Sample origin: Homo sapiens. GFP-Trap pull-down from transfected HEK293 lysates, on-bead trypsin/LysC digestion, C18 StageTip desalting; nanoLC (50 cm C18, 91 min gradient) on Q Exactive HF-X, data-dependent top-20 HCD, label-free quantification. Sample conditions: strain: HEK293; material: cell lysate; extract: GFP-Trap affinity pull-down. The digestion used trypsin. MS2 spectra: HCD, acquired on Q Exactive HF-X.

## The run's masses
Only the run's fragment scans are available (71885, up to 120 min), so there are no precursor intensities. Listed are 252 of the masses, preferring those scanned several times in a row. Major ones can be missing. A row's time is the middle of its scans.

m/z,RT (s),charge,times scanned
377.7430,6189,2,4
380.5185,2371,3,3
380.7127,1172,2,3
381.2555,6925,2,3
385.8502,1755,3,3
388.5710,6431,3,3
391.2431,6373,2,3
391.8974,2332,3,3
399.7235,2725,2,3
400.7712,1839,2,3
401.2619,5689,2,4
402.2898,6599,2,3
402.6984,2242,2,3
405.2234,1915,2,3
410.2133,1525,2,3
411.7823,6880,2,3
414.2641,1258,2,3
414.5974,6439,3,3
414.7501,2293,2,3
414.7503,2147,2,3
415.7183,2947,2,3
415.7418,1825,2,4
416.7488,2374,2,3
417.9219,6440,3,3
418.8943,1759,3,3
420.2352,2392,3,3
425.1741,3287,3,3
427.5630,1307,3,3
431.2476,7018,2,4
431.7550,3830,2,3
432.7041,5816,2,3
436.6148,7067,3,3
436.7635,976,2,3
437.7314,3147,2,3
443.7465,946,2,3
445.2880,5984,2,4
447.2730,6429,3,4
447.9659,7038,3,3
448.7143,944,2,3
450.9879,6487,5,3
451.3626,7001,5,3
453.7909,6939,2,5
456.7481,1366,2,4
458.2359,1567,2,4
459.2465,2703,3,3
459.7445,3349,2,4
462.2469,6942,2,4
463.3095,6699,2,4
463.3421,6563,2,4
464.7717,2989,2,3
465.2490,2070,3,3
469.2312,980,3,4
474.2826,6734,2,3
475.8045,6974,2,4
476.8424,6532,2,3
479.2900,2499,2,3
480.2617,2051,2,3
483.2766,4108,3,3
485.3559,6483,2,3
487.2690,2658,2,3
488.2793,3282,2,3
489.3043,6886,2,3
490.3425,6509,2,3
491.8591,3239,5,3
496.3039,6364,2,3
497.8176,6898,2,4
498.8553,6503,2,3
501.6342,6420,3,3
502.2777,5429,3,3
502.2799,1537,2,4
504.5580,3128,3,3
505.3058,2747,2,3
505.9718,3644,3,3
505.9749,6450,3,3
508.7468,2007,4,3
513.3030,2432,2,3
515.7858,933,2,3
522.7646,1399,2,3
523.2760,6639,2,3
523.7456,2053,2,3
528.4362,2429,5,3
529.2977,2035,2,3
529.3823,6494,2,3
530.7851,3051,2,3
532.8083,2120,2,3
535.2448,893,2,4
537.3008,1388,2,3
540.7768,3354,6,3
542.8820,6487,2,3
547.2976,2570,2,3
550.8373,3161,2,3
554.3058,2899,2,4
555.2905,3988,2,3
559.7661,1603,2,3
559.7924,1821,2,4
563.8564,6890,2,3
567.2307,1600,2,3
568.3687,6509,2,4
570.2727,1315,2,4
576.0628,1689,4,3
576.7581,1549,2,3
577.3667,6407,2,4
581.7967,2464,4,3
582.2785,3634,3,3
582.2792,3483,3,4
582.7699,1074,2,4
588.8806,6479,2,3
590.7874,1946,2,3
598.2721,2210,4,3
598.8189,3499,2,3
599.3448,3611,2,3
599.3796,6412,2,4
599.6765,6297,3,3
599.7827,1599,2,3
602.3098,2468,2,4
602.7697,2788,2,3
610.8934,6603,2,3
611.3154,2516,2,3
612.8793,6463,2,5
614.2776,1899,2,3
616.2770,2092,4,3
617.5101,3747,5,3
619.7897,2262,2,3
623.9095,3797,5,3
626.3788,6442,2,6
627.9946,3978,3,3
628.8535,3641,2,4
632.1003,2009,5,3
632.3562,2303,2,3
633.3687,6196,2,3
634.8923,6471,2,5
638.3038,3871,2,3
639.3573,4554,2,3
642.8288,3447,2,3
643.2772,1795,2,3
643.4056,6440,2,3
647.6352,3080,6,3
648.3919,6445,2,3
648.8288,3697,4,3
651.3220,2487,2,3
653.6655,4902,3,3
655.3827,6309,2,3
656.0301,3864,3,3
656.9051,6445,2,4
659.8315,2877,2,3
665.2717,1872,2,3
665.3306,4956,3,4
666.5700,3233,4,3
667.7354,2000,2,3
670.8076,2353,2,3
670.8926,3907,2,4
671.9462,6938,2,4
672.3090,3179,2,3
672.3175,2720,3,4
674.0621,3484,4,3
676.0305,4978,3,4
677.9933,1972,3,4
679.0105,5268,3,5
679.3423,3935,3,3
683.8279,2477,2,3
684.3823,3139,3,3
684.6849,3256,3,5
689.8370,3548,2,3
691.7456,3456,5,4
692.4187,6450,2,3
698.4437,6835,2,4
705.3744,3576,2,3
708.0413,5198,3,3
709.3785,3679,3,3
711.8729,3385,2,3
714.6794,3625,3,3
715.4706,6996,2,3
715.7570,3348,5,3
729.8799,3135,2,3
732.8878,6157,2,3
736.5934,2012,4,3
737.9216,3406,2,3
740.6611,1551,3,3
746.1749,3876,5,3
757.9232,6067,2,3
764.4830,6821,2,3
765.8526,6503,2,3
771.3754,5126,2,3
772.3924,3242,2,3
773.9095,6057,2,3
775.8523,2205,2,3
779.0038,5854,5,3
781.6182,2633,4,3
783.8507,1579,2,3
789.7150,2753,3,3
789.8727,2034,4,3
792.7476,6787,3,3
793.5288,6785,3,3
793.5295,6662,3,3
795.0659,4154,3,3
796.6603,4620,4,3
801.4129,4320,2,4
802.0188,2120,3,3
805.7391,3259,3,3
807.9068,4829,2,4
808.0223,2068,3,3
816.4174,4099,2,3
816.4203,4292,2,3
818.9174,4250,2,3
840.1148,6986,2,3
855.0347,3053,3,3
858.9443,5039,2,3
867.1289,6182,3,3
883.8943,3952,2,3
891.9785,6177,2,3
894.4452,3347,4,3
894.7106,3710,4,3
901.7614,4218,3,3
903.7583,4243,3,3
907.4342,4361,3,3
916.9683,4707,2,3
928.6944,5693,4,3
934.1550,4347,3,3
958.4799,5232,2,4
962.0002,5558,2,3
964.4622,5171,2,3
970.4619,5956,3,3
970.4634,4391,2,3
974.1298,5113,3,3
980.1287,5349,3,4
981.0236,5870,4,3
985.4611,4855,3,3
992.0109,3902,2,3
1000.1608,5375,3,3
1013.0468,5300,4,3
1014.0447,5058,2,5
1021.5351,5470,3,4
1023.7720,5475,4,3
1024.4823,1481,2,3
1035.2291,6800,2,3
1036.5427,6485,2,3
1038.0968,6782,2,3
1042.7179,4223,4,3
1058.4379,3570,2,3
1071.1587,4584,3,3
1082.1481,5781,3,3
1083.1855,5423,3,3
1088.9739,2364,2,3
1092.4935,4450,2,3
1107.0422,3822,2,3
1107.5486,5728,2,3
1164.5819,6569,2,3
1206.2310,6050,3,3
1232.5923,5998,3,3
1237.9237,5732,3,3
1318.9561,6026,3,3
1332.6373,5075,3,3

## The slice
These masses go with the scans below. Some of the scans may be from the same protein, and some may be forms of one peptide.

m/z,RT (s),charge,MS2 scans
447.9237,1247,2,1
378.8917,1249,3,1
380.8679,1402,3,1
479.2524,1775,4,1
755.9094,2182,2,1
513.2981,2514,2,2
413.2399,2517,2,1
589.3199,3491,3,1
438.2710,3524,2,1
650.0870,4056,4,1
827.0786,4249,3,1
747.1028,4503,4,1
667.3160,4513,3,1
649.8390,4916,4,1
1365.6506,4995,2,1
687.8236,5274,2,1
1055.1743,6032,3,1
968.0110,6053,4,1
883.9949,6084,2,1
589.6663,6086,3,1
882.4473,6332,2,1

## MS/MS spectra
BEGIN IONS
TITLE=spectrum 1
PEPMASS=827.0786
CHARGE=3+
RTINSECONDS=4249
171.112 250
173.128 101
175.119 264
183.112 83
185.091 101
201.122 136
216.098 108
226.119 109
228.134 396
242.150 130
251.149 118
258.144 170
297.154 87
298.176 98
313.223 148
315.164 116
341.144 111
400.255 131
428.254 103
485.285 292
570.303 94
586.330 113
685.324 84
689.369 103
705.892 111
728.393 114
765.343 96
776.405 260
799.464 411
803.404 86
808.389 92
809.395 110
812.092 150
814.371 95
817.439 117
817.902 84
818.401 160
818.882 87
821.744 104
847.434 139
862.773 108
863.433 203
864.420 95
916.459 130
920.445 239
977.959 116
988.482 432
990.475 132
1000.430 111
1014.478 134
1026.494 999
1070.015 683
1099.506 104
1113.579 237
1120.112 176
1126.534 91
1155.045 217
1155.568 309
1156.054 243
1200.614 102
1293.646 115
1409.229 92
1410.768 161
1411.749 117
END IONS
Assignment: unknown

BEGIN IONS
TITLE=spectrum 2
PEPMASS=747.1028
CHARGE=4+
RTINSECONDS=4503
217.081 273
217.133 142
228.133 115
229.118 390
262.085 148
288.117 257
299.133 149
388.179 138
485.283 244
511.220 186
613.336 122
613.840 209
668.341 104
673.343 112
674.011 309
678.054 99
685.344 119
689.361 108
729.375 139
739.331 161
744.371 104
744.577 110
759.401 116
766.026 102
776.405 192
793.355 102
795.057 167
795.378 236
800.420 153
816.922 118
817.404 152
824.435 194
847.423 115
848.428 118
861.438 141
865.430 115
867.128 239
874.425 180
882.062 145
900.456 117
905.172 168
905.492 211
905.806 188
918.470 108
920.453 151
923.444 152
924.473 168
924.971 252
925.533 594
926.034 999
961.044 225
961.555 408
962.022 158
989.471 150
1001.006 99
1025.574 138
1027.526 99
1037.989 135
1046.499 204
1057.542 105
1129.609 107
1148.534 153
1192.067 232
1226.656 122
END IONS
Assignment: IDINM(+15.99)SGFNETDDLKRAESMLQQADK (confidence 0.90)
Source protein: Plastin-3 (PLS3, P13797)
Peak assignments:
mz,ion
920.45,y8
759.40,y13^2+
816.92,y14^2+
874.43,y15^2+
924.97,y16^2+
989.47,y17^2+
1046.50,y18^2+
1148.53,y20^2+
766.03,y20^3+
1192.07,y21^2+
795.06,y21^3+
882.06,y23^3+
229.12,b2
685.34,y6-NH3
865.43,y15-H2O^2+
1037.99,y18-NH3^2+
288.12,int(AES)
485.28,int(KRAE)

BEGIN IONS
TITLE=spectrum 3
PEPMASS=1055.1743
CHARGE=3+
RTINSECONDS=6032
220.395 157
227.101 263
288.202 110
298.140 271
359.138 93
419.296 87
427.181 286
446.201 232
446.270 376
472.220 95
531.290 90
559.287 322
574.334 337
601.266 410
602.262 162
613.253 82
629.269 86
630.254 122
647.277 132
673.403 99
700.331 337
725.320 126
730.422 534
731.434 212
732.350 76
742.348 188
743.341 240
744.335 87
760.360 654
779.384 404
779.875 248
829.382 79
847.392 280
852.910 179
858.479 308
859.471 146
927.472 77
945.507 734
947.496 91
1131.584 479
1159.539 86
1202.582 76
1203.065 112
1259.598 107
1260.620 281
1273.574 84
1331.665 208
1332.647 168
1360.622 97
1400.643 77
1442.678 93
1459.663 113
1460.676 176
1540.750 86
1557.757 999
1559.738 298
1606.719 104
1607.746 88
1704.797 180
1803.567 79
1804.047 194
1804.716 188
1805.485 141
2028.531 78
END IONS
Assignment: SNPSFNIPTGCLEVFPEAEWSQGVQGTLR (confidence 0.99)
Source protein: Schlafen family member 11 (SLFN11, Q7Z7L1)
Peak assignments:
mz,ion
288.20,y2
446.27,y4
574.33,y5
673.40,y6
730.42,y7
858.48,y8
945.51,y9
1131.58,y10
1260.62,y11
1331.67,y12
1557.76,y14
779.38,y14^2+
852.91,y15^2+
1202.58,y22^2+
647.28,b6
760.36,b7
1360.62,b13
1459.66,b14
1540.75,y14-NH3
629.27,b6-H2O
630.25,b6-NH3
742.35,b7-H2O
743.34,b7-NH3
227.10,int(PE)
298.14,int(PEA)
359.14,int(PTGC)
427.18,int(PEAE)
446.20,int(NPSF)
472.22,int(PTGCL)
559.29,int(PSFNI)
601.27,int(PTGCLE)
1460.68,b14 iso1

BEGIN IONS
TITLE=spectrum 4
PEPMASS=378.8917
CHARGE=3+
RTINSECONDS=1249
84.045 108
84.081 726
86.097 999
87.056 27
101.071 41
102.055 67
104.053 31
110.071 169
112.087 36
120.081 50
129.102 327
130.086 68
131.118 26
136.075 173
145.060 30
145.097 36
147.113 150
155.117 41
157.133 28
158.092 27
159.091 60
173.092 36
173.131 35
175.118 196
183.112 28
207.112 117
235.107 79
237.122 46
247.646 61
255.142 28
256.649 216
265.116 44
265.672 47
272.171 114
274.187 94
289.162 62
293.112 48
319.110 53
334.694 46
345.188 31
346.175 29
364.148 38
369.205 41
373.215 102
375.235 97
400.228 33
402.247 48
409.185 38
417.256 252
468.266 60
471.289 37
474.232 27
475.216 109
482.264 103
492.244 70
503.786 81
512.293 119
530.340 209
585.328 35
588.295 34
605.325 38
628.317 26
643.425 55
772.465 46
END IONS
Assignment: KAYEIINRK (confidence 0.50); alternatively KAYIEINRK (confidence 0.25); alternatively something else (confidence 0.25)
Peak assignments (first sequence):
mz,ion
147.11,y1
417.26,y3
530.34,y4
265.67,y4^2+
643.43,y5
772.47,y6
468.27,y7^2+
503.79,y8^2+
492.24,b4
605.33,b5
129.10,y1-H2O
130.09,y1-NH3
400.23,y3-NH3
183.11,b2-NH3
345.19,b3-H2O
346.18,b3-NH3
474.23,b4-H2O
475.22,b4-NH3
588.30,b5-NH3
373.22,precursor-NH3^3+
207.11,int(AY-CO)
235.11,int(AY)
265.12,int(YE-CO)
293.11,int(YE)
364.15,int(AYE)
84.05,Imm-E-H2O
84.08,Imm-K-NH3
86.10,Imm-L/I
87.06,Imm-N
102.06,Imm-E
112.09,Imm-R-NH3
136.08,Imm-Y

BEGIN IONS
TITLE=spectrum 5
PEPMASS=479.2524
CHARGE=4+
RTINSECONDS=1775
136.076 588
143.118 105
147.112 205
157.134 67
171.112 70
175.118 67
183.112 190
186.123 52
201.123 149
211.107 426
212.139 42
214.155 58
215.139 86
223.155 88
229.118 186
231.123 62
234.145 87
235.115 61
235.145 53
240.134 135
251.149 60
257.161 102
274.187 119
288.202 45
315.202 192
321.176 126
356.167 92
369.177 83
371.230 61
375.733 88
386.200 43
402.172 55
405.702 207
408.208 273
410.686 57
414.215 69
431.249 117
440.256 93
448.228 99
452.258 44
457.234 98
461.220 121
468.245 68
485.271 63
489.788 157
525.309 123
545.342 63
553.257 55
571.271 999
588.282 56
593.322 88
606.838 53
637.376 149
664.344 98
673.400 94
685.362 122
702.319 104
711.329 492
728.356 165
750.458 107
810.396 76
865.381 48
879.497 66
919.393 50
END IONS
Assignment: KLENCNYAVELGKHPAK (confidence 0.99)
Source protein: Plastin-3 (PLS3, P13797)
Peak assignments:
mz,ion
147.11,y1
315.20,y3
452.26,y4
637.38,y6
750.46,y7
375.73,y7^2+
879.50,y8
440.26,y8^2+
489.79,y9^2+
525.31,y10^2+
606.84,y11^2+
371.23,b3
485.27,b4
588.28,b5
702.32,b6
865.38,b7
201.12,y2-NH3
431.25,y8-H2O^2+
468.25,b4-NH3
919.39,b8-NH3
136.08,Imm-Y

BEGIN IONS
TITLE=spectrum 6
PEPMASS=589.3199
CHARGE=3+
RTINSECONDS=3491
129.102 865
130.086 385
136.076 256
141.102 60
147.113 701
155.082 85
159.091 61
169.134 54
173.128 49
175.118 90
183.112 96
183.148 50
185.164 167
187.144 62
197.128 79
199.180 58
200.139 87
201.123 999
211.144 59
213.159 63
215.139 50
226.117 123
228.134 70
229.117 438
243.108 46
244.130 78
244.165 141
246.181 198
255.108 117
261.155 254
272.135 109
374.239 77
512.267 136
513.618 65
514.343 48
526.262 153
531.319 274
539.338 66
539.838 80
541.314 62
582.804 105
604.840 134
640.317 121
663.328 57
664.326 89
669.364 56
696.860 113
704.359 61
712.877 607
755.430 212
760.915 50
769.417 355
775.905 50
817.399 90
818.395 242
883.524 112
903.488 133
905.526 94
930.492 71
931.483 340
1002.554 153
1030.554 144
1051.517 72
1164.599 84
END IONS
Assignment: DLISEHRGLEELINK (confidence 0.99)
Source protein: Schlafen family member 11 (SLFN11, Q7Z7L1)
Peak assignments:
mz,ion
147.11,y1
261.16,y2
374.24,y3
244.17,y4^2+
604.84,y10^2+
669.36,y11^2+
712.88,y12^2+
769.42,y13^2+
229.12,b2
640.32,b11^2+
696.86,b12^2+
129.10,y1-H2O
130.09,y1-NH3
244.13,y2-NH3
704.36,y12-NH3^2+
201.12,a2
200.14,int(IN-CO)
228.13,int(IN)

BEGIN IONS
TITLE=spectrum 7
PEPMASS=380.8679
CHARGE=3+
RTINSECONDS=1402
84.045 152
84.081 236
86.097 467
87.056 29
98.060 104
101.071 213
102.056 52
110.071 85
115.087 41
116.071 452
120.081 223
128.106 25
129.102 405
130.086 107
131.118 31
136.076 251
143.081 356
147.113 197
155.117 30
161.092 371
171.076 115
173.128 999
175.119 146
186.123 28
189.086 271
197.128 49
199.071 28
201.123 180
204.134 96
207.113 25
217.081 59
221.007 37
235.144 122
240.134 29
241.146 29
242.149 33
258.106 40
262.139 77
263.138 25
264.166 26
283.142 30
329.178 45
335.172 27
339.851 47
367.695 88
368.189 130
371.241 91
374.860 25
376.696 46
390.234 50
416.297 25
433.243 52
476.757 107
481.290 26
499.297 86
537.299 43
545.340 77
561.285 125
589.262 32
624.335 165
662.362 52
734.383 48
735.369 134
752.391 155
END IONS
Assignment: STSIQSFKDK (confidence 0.99)
Source protein: Plastin-3 (PLS3, P13797)
Peak assignments:
mz,ion
147.11,y1
262.14,y2
390.23,y3
537.30,y4
624.34,y5
752.39,y6
376.70,y6^2+
433.24,y7^2+
476.76,y8^2+
189.09,b2
129.10,y1-H2O
130.09,y1-NH3
734.38,y6-H2O
735.37,y6-NH3
367.70,y6-H2O^2+
368.19,y6-NH3^2+
171.08,b2-H2O
258.11,b3-H2O
161.09,a2
374.86,precursor-H2O^3+
84.05,Imm-Q-NH3
84.08,Imm-K-NH3
86.10,Imm-L/I
101.07,Imm-Q
120.08,Imm-F

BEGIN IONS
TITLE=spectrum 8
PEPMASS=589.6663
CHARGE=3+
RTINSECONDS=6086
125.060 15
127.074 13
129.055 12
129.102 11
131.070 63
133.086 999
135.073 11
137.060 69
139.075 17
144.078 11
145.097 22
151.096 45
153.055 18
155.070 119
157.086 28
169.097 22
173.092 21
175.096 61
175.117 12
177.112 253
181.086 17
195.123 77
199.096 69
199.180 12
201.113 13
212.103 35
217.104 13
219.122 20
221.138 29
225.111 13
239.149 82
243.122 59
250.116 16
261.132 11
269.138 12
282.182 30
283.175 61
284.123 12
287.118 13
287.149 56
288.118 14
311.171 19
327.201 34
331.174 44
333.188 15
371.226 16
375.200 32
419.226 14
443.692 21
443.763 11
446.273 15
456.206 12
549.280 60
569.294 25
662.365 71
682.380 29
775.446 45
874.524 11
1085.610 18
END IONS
Assignment: TADPAILPNVLICLASR (confidence 0.90)
Source protein: Schlafen family member 11 (SLFN11, Q7Z7L1)
Peak assignments:
mz,ion
175.12,y1
333.19,y3
446.27,y4
549.28,y5
662.37,y6
775.45,y7
874.52,y8
1085.61,y10
173.09,b2
288.12,b3
456.21,b5
569.29,b6
682.38,b7
145.10,a2

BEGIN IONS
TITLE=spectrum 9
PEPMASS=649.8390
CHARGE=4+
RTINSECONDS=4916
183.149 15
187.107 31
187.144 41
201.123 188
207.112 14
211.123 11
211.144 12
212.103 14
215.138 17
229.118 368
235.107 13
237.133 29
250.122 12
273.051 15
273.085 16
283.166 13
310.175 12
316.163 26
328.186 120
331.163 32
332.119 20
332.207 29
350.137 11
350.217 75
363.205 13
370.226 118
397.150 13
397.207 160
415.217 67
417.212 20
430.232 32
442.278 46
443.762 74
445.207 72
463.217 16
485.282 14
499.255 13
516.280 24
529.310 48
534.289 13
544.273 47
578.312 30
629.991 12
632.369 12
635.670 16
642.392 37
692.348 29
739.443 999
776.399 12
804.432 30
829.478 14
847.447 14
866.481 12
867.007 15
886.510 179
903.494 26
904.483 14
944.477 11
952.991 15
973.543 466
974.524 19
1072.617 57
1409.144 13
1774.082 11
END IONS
Assignment: HVIPMNPNTDDLFKAVGDGIVLCK (confidence 0.90)
Source protein: Plastin-3 (PLS3, P13797)
Peak assignments:
mz,ion
250.12,y2
363.21,y3
632.37,y6
804.43,y8
903.49,y9
974.52,y10
847.45,y16^2+
904.48,y17^2+
952.99,y18^2+
635.67,y18^3+
237.13,b2
350.22,b3
578.31,b5
692.35,b6
944.48,y18-NH3^2+
332.21,b3-H2O
215.14,b4-H2O^2+

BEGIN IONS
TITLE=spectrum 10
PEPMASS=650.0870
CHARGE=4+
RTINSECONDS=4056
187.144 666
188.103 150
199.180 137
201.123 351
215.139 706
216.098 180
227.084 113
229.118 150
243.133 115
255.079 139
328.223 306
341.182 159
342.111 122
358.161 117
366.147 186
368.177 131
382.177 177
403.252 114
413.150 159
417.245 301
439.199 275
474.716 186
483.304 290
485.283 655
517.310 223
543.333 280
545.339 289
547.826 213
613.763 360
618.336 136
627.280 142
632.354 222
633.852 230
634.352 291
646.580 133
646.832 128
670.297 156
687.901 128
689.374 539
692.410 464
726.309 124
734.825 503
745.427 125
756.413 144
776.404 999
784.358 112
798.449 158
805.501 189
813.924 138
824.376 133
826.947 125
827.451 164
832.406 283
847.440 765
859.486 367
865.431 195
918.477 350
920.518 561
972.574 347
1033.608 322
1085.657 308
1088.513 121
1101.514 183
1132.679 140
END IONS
Assignment: RVVQLSDACDMLGDHIVLDSVRR (confidence 0.90)
Source protein: Schlafen family member 11 (SLFN11, Q7Z7L1)
Peak assignments:
mz,ion
632.35,y5
745.43,y6
547.83,y9^2+
633.85,y11^2+
483.30,b4
798.45,b7
634.35,y11^2+ iso1
Likely interfering peptide: TLLIDELNKLK/2 at m/z 650.40, with b2 215.14, b3 328.22, y7 859.49, y8 972.57, y9 1085.66

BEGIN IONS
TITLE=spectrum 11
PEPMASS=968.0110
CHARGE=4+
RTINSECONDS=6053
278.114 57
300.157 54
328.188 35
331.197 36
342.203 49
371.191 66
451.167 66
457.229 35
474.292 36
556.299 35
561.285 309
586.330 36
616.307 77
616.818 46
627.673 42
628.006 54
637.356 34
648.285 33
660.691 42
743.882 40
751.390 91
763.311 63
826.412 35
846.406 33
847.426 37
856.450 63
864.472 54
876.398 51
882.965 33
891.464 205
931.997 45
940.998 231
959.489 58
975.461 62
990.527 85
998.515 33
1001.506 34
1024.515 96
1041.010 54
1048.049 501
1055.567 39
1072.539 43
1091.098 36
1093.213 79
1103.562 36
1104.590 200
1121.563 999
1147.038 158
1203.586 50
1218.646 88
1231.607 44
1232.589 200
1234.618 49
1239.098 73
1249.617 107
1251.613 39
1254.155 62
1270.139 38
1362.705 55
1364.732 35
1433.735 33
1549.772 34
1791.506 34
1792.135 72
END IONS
Assignment: STSIQSFKDKTISSSLAVVDLIDAIQPGCINYDLVK (confidence 0.90)
Source protein: Plastin-3 (PLS3, P13797)
Peak assignments:
mz,ion
474.29,y4
637.36,y5
751.39,y6
864.47,y7
1024.52,y9
1121.56,y10
561.29,y10^2+
1249.62,y11
1362.71,y12
1433.74,y13
891.46,b17^2+
941.00,b18^2+
627.67,b18^3+
990.53,b19^2+
660.69,b19^3+
1048.05,b20^2+
1104.59,b21^2+
1218.65,b23^2+
1254.16,b24^2+
1103.56,y10-H2O
1231.61,y11-H2O
1232.59,y11-NH3
616.31,y11-H2O^2+
371.19,b4-H2O
847.43,b16-NH3^2+
882.97,b17-NH3^2+
932.00,b18-H2O^2+
278.11,int(NY)
300.16,int(IDA)
328.19,int(VDL)
342.20,int(DLI)
457.23,int(DLID)
628.01,b18^3+ iso1

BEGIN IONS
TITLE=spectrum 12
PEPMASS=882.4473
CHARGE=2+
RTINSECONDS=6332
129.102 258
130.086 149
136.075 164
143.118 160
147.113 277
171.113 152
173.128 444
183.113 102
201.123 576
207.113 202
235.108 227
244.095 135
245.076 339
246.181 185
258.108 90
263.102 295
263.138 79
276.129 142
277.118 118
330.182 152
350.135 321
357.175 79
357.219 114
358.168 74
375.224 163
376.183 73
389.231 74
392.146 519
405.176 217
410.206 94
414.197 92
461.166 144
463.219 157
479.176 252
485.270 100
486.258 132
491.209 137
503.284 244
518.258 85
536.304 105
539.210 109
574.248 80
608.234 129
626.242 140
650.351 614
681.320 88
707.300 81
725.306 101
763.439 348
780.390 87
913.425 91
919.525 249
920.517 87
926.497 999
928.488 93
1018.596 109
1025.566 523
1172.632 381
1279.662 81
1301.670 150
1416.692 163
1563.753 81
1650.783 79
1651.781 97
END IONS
Assignment: ISFDEFVYIFQEVK (confidence 0.99)
Source protein: Plastin-3 (PLS3, P13797)
Peak assignments:
mz,ion
147.11,y1
246.18,y2
375.22,y3
503.28,y4
650.35,y5
763.44,y6
926.50,y7
1025.57,y8
1172.63,y9
1301.67,y10
1416.69,y11
1563.75,y12
1650.78,y13
201.12,b2
463.22,b4
129.10,y1-H2O
130.09,y1-NH3
357.22,y3-H2O
485.27,y4-H2O
486.26,y4-NH3
183.11,b2-H2O
330.18,b3-H2O
574.25,b5-H2O
173.13,a2
207.11,int(SF-CO)
235.11,int(SF)
245.08,int(DE)
258.11,int(QE)
263.10,int(FD)
263.14,int(VY)
277.12,int(EF)
350.14,int(SFD)
357.18,int(QEV)
392.15,int(FDE)
405.18,int(FQE)
410.21,int(FVY)
479.18,int(SFDE)
518.26,int(IFQE)
539.21,int(FDEF)
136.08,Imm-Y
1651.78,y13 iso1
Likely interfering peptide: AVENPTATEIQDVCSAVGLNVFLEK/3 at m/z 883.11, with b2 171.11, b4 414.20, y4 536.30, b9 913.43, y8 919.53, y9 1018.60

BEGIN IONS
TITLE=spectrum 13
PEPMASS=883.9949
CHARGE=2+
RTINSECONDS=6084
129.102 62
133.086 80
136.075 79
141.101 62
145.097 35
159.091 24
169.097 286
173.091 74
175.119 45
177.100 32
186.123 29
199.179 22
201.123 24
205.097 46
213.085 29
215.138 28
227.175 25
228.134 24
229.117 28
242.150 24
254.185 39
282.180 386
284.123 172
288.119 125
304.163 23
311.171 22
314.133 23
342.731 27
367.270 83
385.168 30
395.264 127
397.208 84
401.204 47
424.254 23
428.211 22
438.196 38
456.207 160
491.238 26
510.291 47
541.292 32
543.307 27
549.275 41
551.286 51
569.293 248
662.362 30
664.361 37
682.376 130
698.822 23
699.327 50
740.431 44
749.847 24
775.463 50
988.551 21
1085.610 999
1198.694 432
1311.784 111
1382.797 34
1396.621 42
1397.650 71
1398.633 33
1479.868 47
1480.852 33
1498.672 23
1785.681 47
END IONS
Same neutral mass as scan 8, in a different charge state and at about the same time. Recurring here: that scan's b3, b5, b6, b7, y1, y5, y6 and y10.
Assignment: TADPAILPNVLICLASR (confidence 0.99)
Source protein: Schlafen family member 11 (SLFN11, Q7Z7L1)
Peak assignments:
mz,ion
175.12,y1
549.28,y5
662.36,y6
988.55,y9
1085.61,y10
543.31,y10^2+
1198.69,y11
1311.78,y12
1382.80,y13
1479.87,y14
740.43,y14^2+
173.09,b2
288.12,b3
385.17,b4
456.21,b5
569.29,b6
682.38,b7
438.20,b5-H2O
551.29,b6-H2O
664.36,b7-H2O
145.10,a2
428.21,a5
541.29,a6
141.10,int(PA-CO)
169.10,int(PA)
199.18,int(IL-CO)
213.09,int(DP)
227.18,int(IL)
282.18,int(PAI)
284.12,int(ADP)
311.17,int(PNV)
395.26,int(PAIL)
397.21,int(DPAI)
424.25,int(LPNV)

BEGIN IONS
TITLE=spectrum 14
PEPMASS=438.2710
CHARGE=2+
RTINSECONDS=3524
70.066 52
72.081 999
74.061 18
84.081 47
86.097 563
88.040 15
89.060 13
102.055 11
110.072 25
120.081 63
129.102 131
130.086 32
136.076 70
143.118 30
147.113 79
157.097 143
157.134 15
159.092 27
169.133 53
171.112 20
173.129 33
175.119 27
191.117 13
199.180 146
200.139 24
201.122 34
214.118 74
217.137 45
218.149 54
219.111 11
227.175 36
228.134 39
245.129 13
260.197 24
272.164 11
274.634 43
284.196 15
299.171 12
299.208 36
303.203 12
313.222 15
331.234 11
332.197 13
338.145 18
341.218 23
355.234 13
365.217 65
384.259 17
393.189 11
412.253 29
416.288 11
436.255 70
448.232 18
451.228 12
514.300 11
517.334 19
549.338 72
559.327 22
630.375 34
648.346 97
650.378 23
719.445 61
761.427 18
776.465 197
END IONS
Assignment: VGGLLAFAK (confidence 0.99)
Source protein: DNA polymerase delta catalytic subunit (POLD1, P28340)
Peak assignments:
mz,ion
147.11,y1
218.15,y2
365.22,y3
436.26,y4
549.34,y5
719.45,y7
776.47,y8
157.10,b2
214.12,b3
130.09,y1-NH3
200.14,y2-H2O
201.12,y2-NH3
129.10,a2
143.12,int(GL-CO)
171.11,int(GL)
191.12,int(AF-CO)
199.18,int(LL-CO)
219.11,int(AF)
227.18,int(LL)
228.13,int(GGL)
284.20,int(GLL)
332.20,int(LAF)
341.22,int(GGLL)
355.23,int(GLLA)
72.08,Imm-V
84.08,Imm-K-NH3
86.10,Imm-L/I
120.08,Imm-F

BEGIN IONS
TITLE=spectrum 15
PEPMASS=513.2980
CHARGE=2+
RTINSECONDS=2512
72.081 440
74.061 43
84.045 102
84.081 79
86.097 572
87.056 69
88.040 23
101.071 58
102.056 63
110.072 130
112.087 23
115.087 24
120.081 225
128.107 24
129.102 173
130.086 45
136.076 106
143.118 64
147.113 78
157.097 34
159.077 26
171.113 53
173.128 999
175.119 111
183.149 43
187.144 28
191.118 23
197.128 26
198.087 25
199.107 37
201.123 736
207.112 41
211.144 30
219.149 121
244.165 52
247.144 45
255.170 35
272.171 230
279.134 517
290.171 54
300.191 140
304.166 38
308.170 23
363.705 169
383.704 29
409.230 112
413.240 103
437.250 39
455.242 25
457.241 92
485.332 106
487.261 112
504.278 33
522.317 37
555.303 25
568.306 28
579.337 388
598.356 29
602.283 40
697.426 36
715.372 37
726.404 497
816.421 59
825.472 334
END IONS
Assignment: SIVFGIHPR (confidence 0.99)
Source protein: Schlafen family member 11 (SLFN11, Q7Z7L1) (or a close relative)
Peak assignments:
mz,ion
175.12,y1
272.17,y2
409.23,y3
522.32,y4
579.34,y5
290.17,y5^2+
726.40,y6
363.71,y6^2+
825.47,y7
413.24,y7^2+
201.12,b2
300.19,b3
504.28,b5
173.13,a2
143.12,int(GI-CO)
171.11,int(GI)
219.15,int(VF-CO)
247.14,int(VF)
304.17,int(VFG)
308.17,int(GIH)
455.24,int(FGIH)
72.08,Imm-V
86.10,Imm-L/I
110.07,Imm-H
112.09,Imm-R-NH3
120.08,Imm-F

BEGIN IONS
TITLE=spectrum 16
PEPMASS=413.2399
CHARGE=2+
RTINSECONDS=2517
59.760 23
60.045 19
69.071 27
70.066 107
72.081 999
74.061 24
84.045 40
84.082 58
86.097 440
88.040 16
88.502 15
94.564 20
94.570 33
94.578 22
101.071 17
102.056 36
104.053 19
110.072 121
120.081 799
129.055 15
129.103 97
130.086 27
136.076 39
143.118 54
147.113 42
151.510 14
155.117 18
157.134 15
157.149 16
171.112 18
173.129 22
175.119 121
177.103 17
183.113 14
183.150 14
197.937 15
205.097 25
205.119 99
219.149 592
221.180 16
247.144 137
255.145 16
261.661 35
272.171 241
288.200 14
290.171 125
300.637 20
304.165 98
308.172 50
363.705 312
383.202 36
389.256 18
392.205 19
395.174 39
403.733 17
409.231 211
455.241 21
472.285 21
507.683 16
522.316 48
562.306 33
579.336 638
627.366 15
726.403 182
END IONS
Against scan 15, the neutral mass is about 200.12 Da lighter. Shared peaks include scan 15's y1, y2, y3, y4, y5, y5^2+, y6 and y6^2+. Shifted by that mass: scan 15's b5 to 304.17 (b3 here).
Assignment: VFGIHPR (confidence 0.99)
Source protein: Schlafen family member 11 (SLFN11, Q7Z7L1) (or a close relative)
Peak assignments:
mz,ion
175.12,y1
272.17,y2
409.23,y3
522.32,y4
261.66,y4^2+
579.34,y5
290.17,y5^2+
726.40,y6
363.71,y6^2+
247.14,b2
304.17,b3
255.15,y2-NH3
392.21,y3-NH3
562.31,y5-NH3
219.15,a2
143.12,int(GI-CO)
171.11,int(GI)
177.10,int(FG-CO)
205.10,int(FG)
308.17,int(GIH)
455.24,int(FGIH)
70.07,Imm-P
72.08,Imm-V
86.10,Imm-L/I
110.07,Imm-H
120.08,Imm-F

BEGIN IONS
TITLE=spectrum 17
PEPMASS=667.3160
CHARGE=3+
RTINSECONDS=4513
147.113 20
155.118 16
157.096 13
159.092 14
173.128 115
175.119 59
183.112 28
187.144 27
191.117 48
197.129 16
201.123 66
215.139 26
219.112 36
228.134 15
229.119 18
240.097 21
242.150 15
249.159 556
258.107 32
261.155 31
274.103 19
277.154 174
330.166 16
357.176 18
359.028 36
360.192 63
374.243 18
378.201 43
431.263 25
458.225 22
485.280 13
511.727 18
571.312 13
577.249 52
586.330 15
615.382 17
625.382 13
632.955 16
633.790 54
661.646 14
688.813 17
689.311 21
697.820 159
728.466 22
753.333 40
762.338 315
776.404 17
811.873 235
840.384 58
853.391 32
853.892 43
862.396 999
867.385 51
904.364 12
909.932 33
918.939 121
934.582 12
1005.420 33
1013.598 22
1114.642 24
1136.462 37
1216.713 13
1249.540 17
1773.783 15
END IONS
Assignment: YLTVEQIM(+15.99)T(-18.01)CVADTCRR (confidence 0.30); alternatively YLTVEQIM(+15.99)TCVADT(-18.01)CRR (confidence 0.30); alternatively YLTVEQIM(+15.99)TCVAD(-18.01)TCRR (confidence 0.25); alternatively something else (confidence 0.15)
Source protein: Schlafen family member 11 (SLFN11, Q7Z7L1)
Peak assignments (first sequence):
mz,ion
175.12,y1
577.25,y10^2+
633.79,y11^2+
697.82,y12^2+
762.34,y13^2+
811.87,y14^2+
862.40,y15^2+
918.94,y16^2+
277.15,b2
378.20,b3
1136.46,y10-NH3
1249.54,y11-NH3
688.81,y12-H2O^2+
689.31,y12-NH3^2+
753.33,y13-H2O^2+
853.39,y15-H2O^2+
853.89,y15-NH3^2+
909.93,y16-H2O^2+
360.19,b3-H2O
249.16,a2
661.65,precursor-NH3^3+
173.13,int(TV-CO)
183.11,int(TV-H2O)
187.14,int(LT-CO)
197.13,int(LT-H2O)
201.12,int(TV)
215.14,int(LT)
229.12,int(VE)
240.10,int(EQ-H2O)
242.15,int(QI)
258.11,int(EQ)
330.17,int(TVE)
357.18,int(VEQ)
458.23,int(TVEQ)

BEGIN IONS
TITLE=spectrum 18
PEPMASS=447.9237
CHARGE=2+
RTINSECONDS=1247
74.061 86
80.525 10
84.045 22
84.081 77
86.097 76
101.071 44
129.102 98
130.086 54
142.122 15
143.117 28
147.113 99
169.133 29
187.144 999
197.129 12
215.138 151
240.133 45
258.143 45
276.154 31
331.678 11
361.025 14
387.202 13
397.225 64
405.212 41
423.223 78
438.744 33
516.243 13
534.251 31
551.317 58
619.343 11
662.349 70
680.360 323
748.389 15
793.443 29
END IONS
Assignment: no peptide assigned
Seems to contain ions of: TIEKFEK/2 at m/z 447.75, with y1 147.11, b2 215.14, y2 276.15, y3 423.22, y4 551.32, b5 619.34, y5 680.36, b6 748.39, y6 793.44

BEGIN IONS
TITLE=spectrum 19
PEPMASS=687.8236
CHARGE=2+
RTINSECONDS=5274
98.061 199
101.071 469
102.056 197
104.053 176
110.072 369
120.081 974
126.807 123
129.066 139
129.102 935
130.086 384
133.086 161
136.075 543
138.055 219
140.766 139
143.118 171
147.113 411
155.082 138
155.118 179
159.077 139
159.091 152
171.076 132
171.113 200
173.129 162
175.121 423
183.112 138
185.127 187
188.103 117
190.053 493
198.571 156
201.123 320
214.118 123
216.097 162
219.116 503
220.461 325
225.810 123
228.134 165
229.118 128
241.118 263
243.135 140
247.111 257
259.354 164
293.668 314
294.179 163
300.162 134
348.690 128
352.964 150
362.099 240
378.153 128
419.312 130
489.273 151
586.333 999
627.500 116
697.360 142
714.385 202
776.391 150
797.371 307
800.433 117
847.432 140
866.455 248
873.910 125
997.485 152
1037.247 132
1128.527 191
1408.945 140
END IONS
Assignment: unknown

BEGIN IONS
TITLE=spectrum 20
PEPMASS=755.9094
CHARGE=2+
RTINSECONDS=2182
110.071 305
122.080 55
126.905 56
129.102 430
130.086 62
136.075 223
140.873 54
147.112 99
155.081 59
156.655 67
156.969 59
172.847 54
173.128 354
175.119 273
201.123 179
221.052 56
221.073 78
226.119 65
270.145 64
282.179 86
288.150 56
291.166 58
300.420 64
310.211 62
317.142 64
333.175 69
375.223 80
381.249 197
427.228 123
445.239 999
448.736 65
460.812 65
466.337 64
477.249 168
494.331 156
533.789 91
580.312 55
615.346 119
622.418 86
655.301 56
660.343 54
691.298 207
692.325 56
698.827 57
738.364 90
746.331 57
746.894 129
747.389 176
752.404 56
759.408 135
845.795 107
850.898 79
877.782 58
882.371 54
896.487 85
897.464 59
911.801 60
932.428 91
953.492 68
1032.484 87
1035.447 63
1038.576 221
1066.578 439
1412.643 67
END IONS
Assignment: NRELFVHGLPGSGK (confidence 0.99)
Source protein: Schlafen family member 11 (SLFN11, Q7Z7L1) (or a close relative)
Peak assignments:
mz,ion
147.11,y1
291.17,y3
445.24,y5
615.35,y7
752.40,y8
660.34,b5
759.41,b6
448.74,b7^2+
953.49,b8
477.25,b8^2+
1066.58,b9
533.79,b9^2+
129.10,y1-H2O
130.09,y1-NH3
427.23,y5-H2O
1038.58,a9
746.89,precursor-H2O^2+
747.39,precursor-NH3^2+
155.08,int(PG)
110.07,Imm-H

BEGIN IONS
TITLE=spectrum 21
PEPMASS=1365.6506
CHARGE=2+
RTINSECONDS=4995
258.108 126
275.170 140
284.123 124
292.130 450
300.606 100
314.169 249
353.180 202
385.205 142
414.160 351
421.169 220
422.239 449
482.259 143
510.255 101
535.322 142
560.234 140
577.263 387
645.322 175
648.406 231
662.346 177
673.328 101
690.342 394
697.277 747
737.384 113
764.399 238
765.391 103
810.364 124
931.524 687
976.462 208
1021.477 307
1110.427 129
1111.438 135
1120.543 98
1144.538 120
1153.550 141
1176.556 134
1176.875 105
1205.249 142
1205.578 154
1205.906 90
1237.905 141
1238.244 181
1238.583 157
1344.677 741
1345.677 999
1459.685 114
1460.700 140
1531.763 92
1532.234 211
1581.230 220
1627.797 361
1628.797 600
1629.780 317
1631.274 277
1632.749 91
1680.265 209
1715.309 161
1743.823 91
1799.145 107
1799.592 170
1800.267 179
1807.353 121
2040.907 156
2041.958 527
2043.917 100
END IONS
Assignment: GVYQELPNSDPADPNSDPADLIFQK (confidence 0.90)
Source protein: Schlafen family member 11 (SLFN11, Q7Z7L1)
Peak assignments:
mz,ion
275.17,y2
422.24,y3
535.32,y4
648.41,y5
931.52,y8
1344.68,y12
1459.69,y13
1627.80,y15
577.26,b5
690.34,b6
560.23,b5-NH3
662.35,a6
284.12,int(DPA)
414.16,int(PNSD)
421.17,int(YQE)
1345.68,y12 iso1
1460.70,y13 iso1
1628.80,y15 iso1

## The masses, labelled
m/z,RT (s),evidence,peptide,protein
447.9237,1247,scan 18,no label,-
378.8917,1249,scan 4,KAYEIINRK (only a guess),-
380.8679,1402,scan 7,STSIQSFKDK,PLS3
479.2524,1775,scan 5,KLENCNYAVELGKHPAK,PLS3
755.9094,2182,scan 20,NRELFVHGLPGSGK,SLFN11 (or a close relative)
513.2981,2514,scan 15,SIVFGIHPR,SLFN11 (or a close relative)
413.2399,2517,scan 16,VFGIHPR,SLFN11 (or a close relative)
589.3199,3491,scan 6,DLISEHRGLEELINK,SLFN11
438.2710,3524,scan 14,VGGLLAFAK,POLD1
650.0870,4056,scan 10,RVVQLSDACDMLGDHIVLDSVRR,SLFN11
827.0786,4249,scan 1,no label,-
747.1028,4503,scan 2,IDINM(+15.99)SGFNETDDLKRAESMLQQADK,PLS3
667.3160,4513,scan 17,YLTVEQIM(+15.99)T(-18.01)CVADTCRR (site uncertain),SLFN11
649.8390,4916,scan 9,HVIPMNPNTDDLFKAVGDGIVLCK,PLS3
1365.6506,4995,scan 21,GVYQELPNSDPADPNSDPADLIFQK,SLFN11
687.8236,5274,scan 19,no label,-
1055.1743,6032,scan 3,SNPSFNIPTGCLEVFPEAEWSQGVQGTLR,SLFN11
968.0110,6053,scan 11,STSIQSFKDKTISSSLAVVDLIDAIQPGCINYDLVK,PLS3
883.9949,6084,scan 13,TADPAILPNVLICLASR,SLFN11
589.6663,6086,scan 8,TADPAILPNVLICLASR,SLFN11
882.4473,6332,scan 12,ISFDEFVYIFQEVK,PLS3

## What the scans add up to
- Scans 2, 5, 7, 9, 11 and 12: 6 peptides of Plastin-3 (PLS3, P13797). These scans cover residues 72-85, 145-168, 321-346, 459-475 and 538-573 of its 630 residues.
- Scans 3, 6, 8, 10, 13, 15, 16, 17, 20 and 21: 9 peptides of Schlafen family member 11 (SLFN11, Q7Z7L1). These scans cover residues 172-196, 415-429, 592-605, 750-778, 782-798, 834-856 and 863-888 of its 901 residues. 3 of the peptides could also come from a close relative.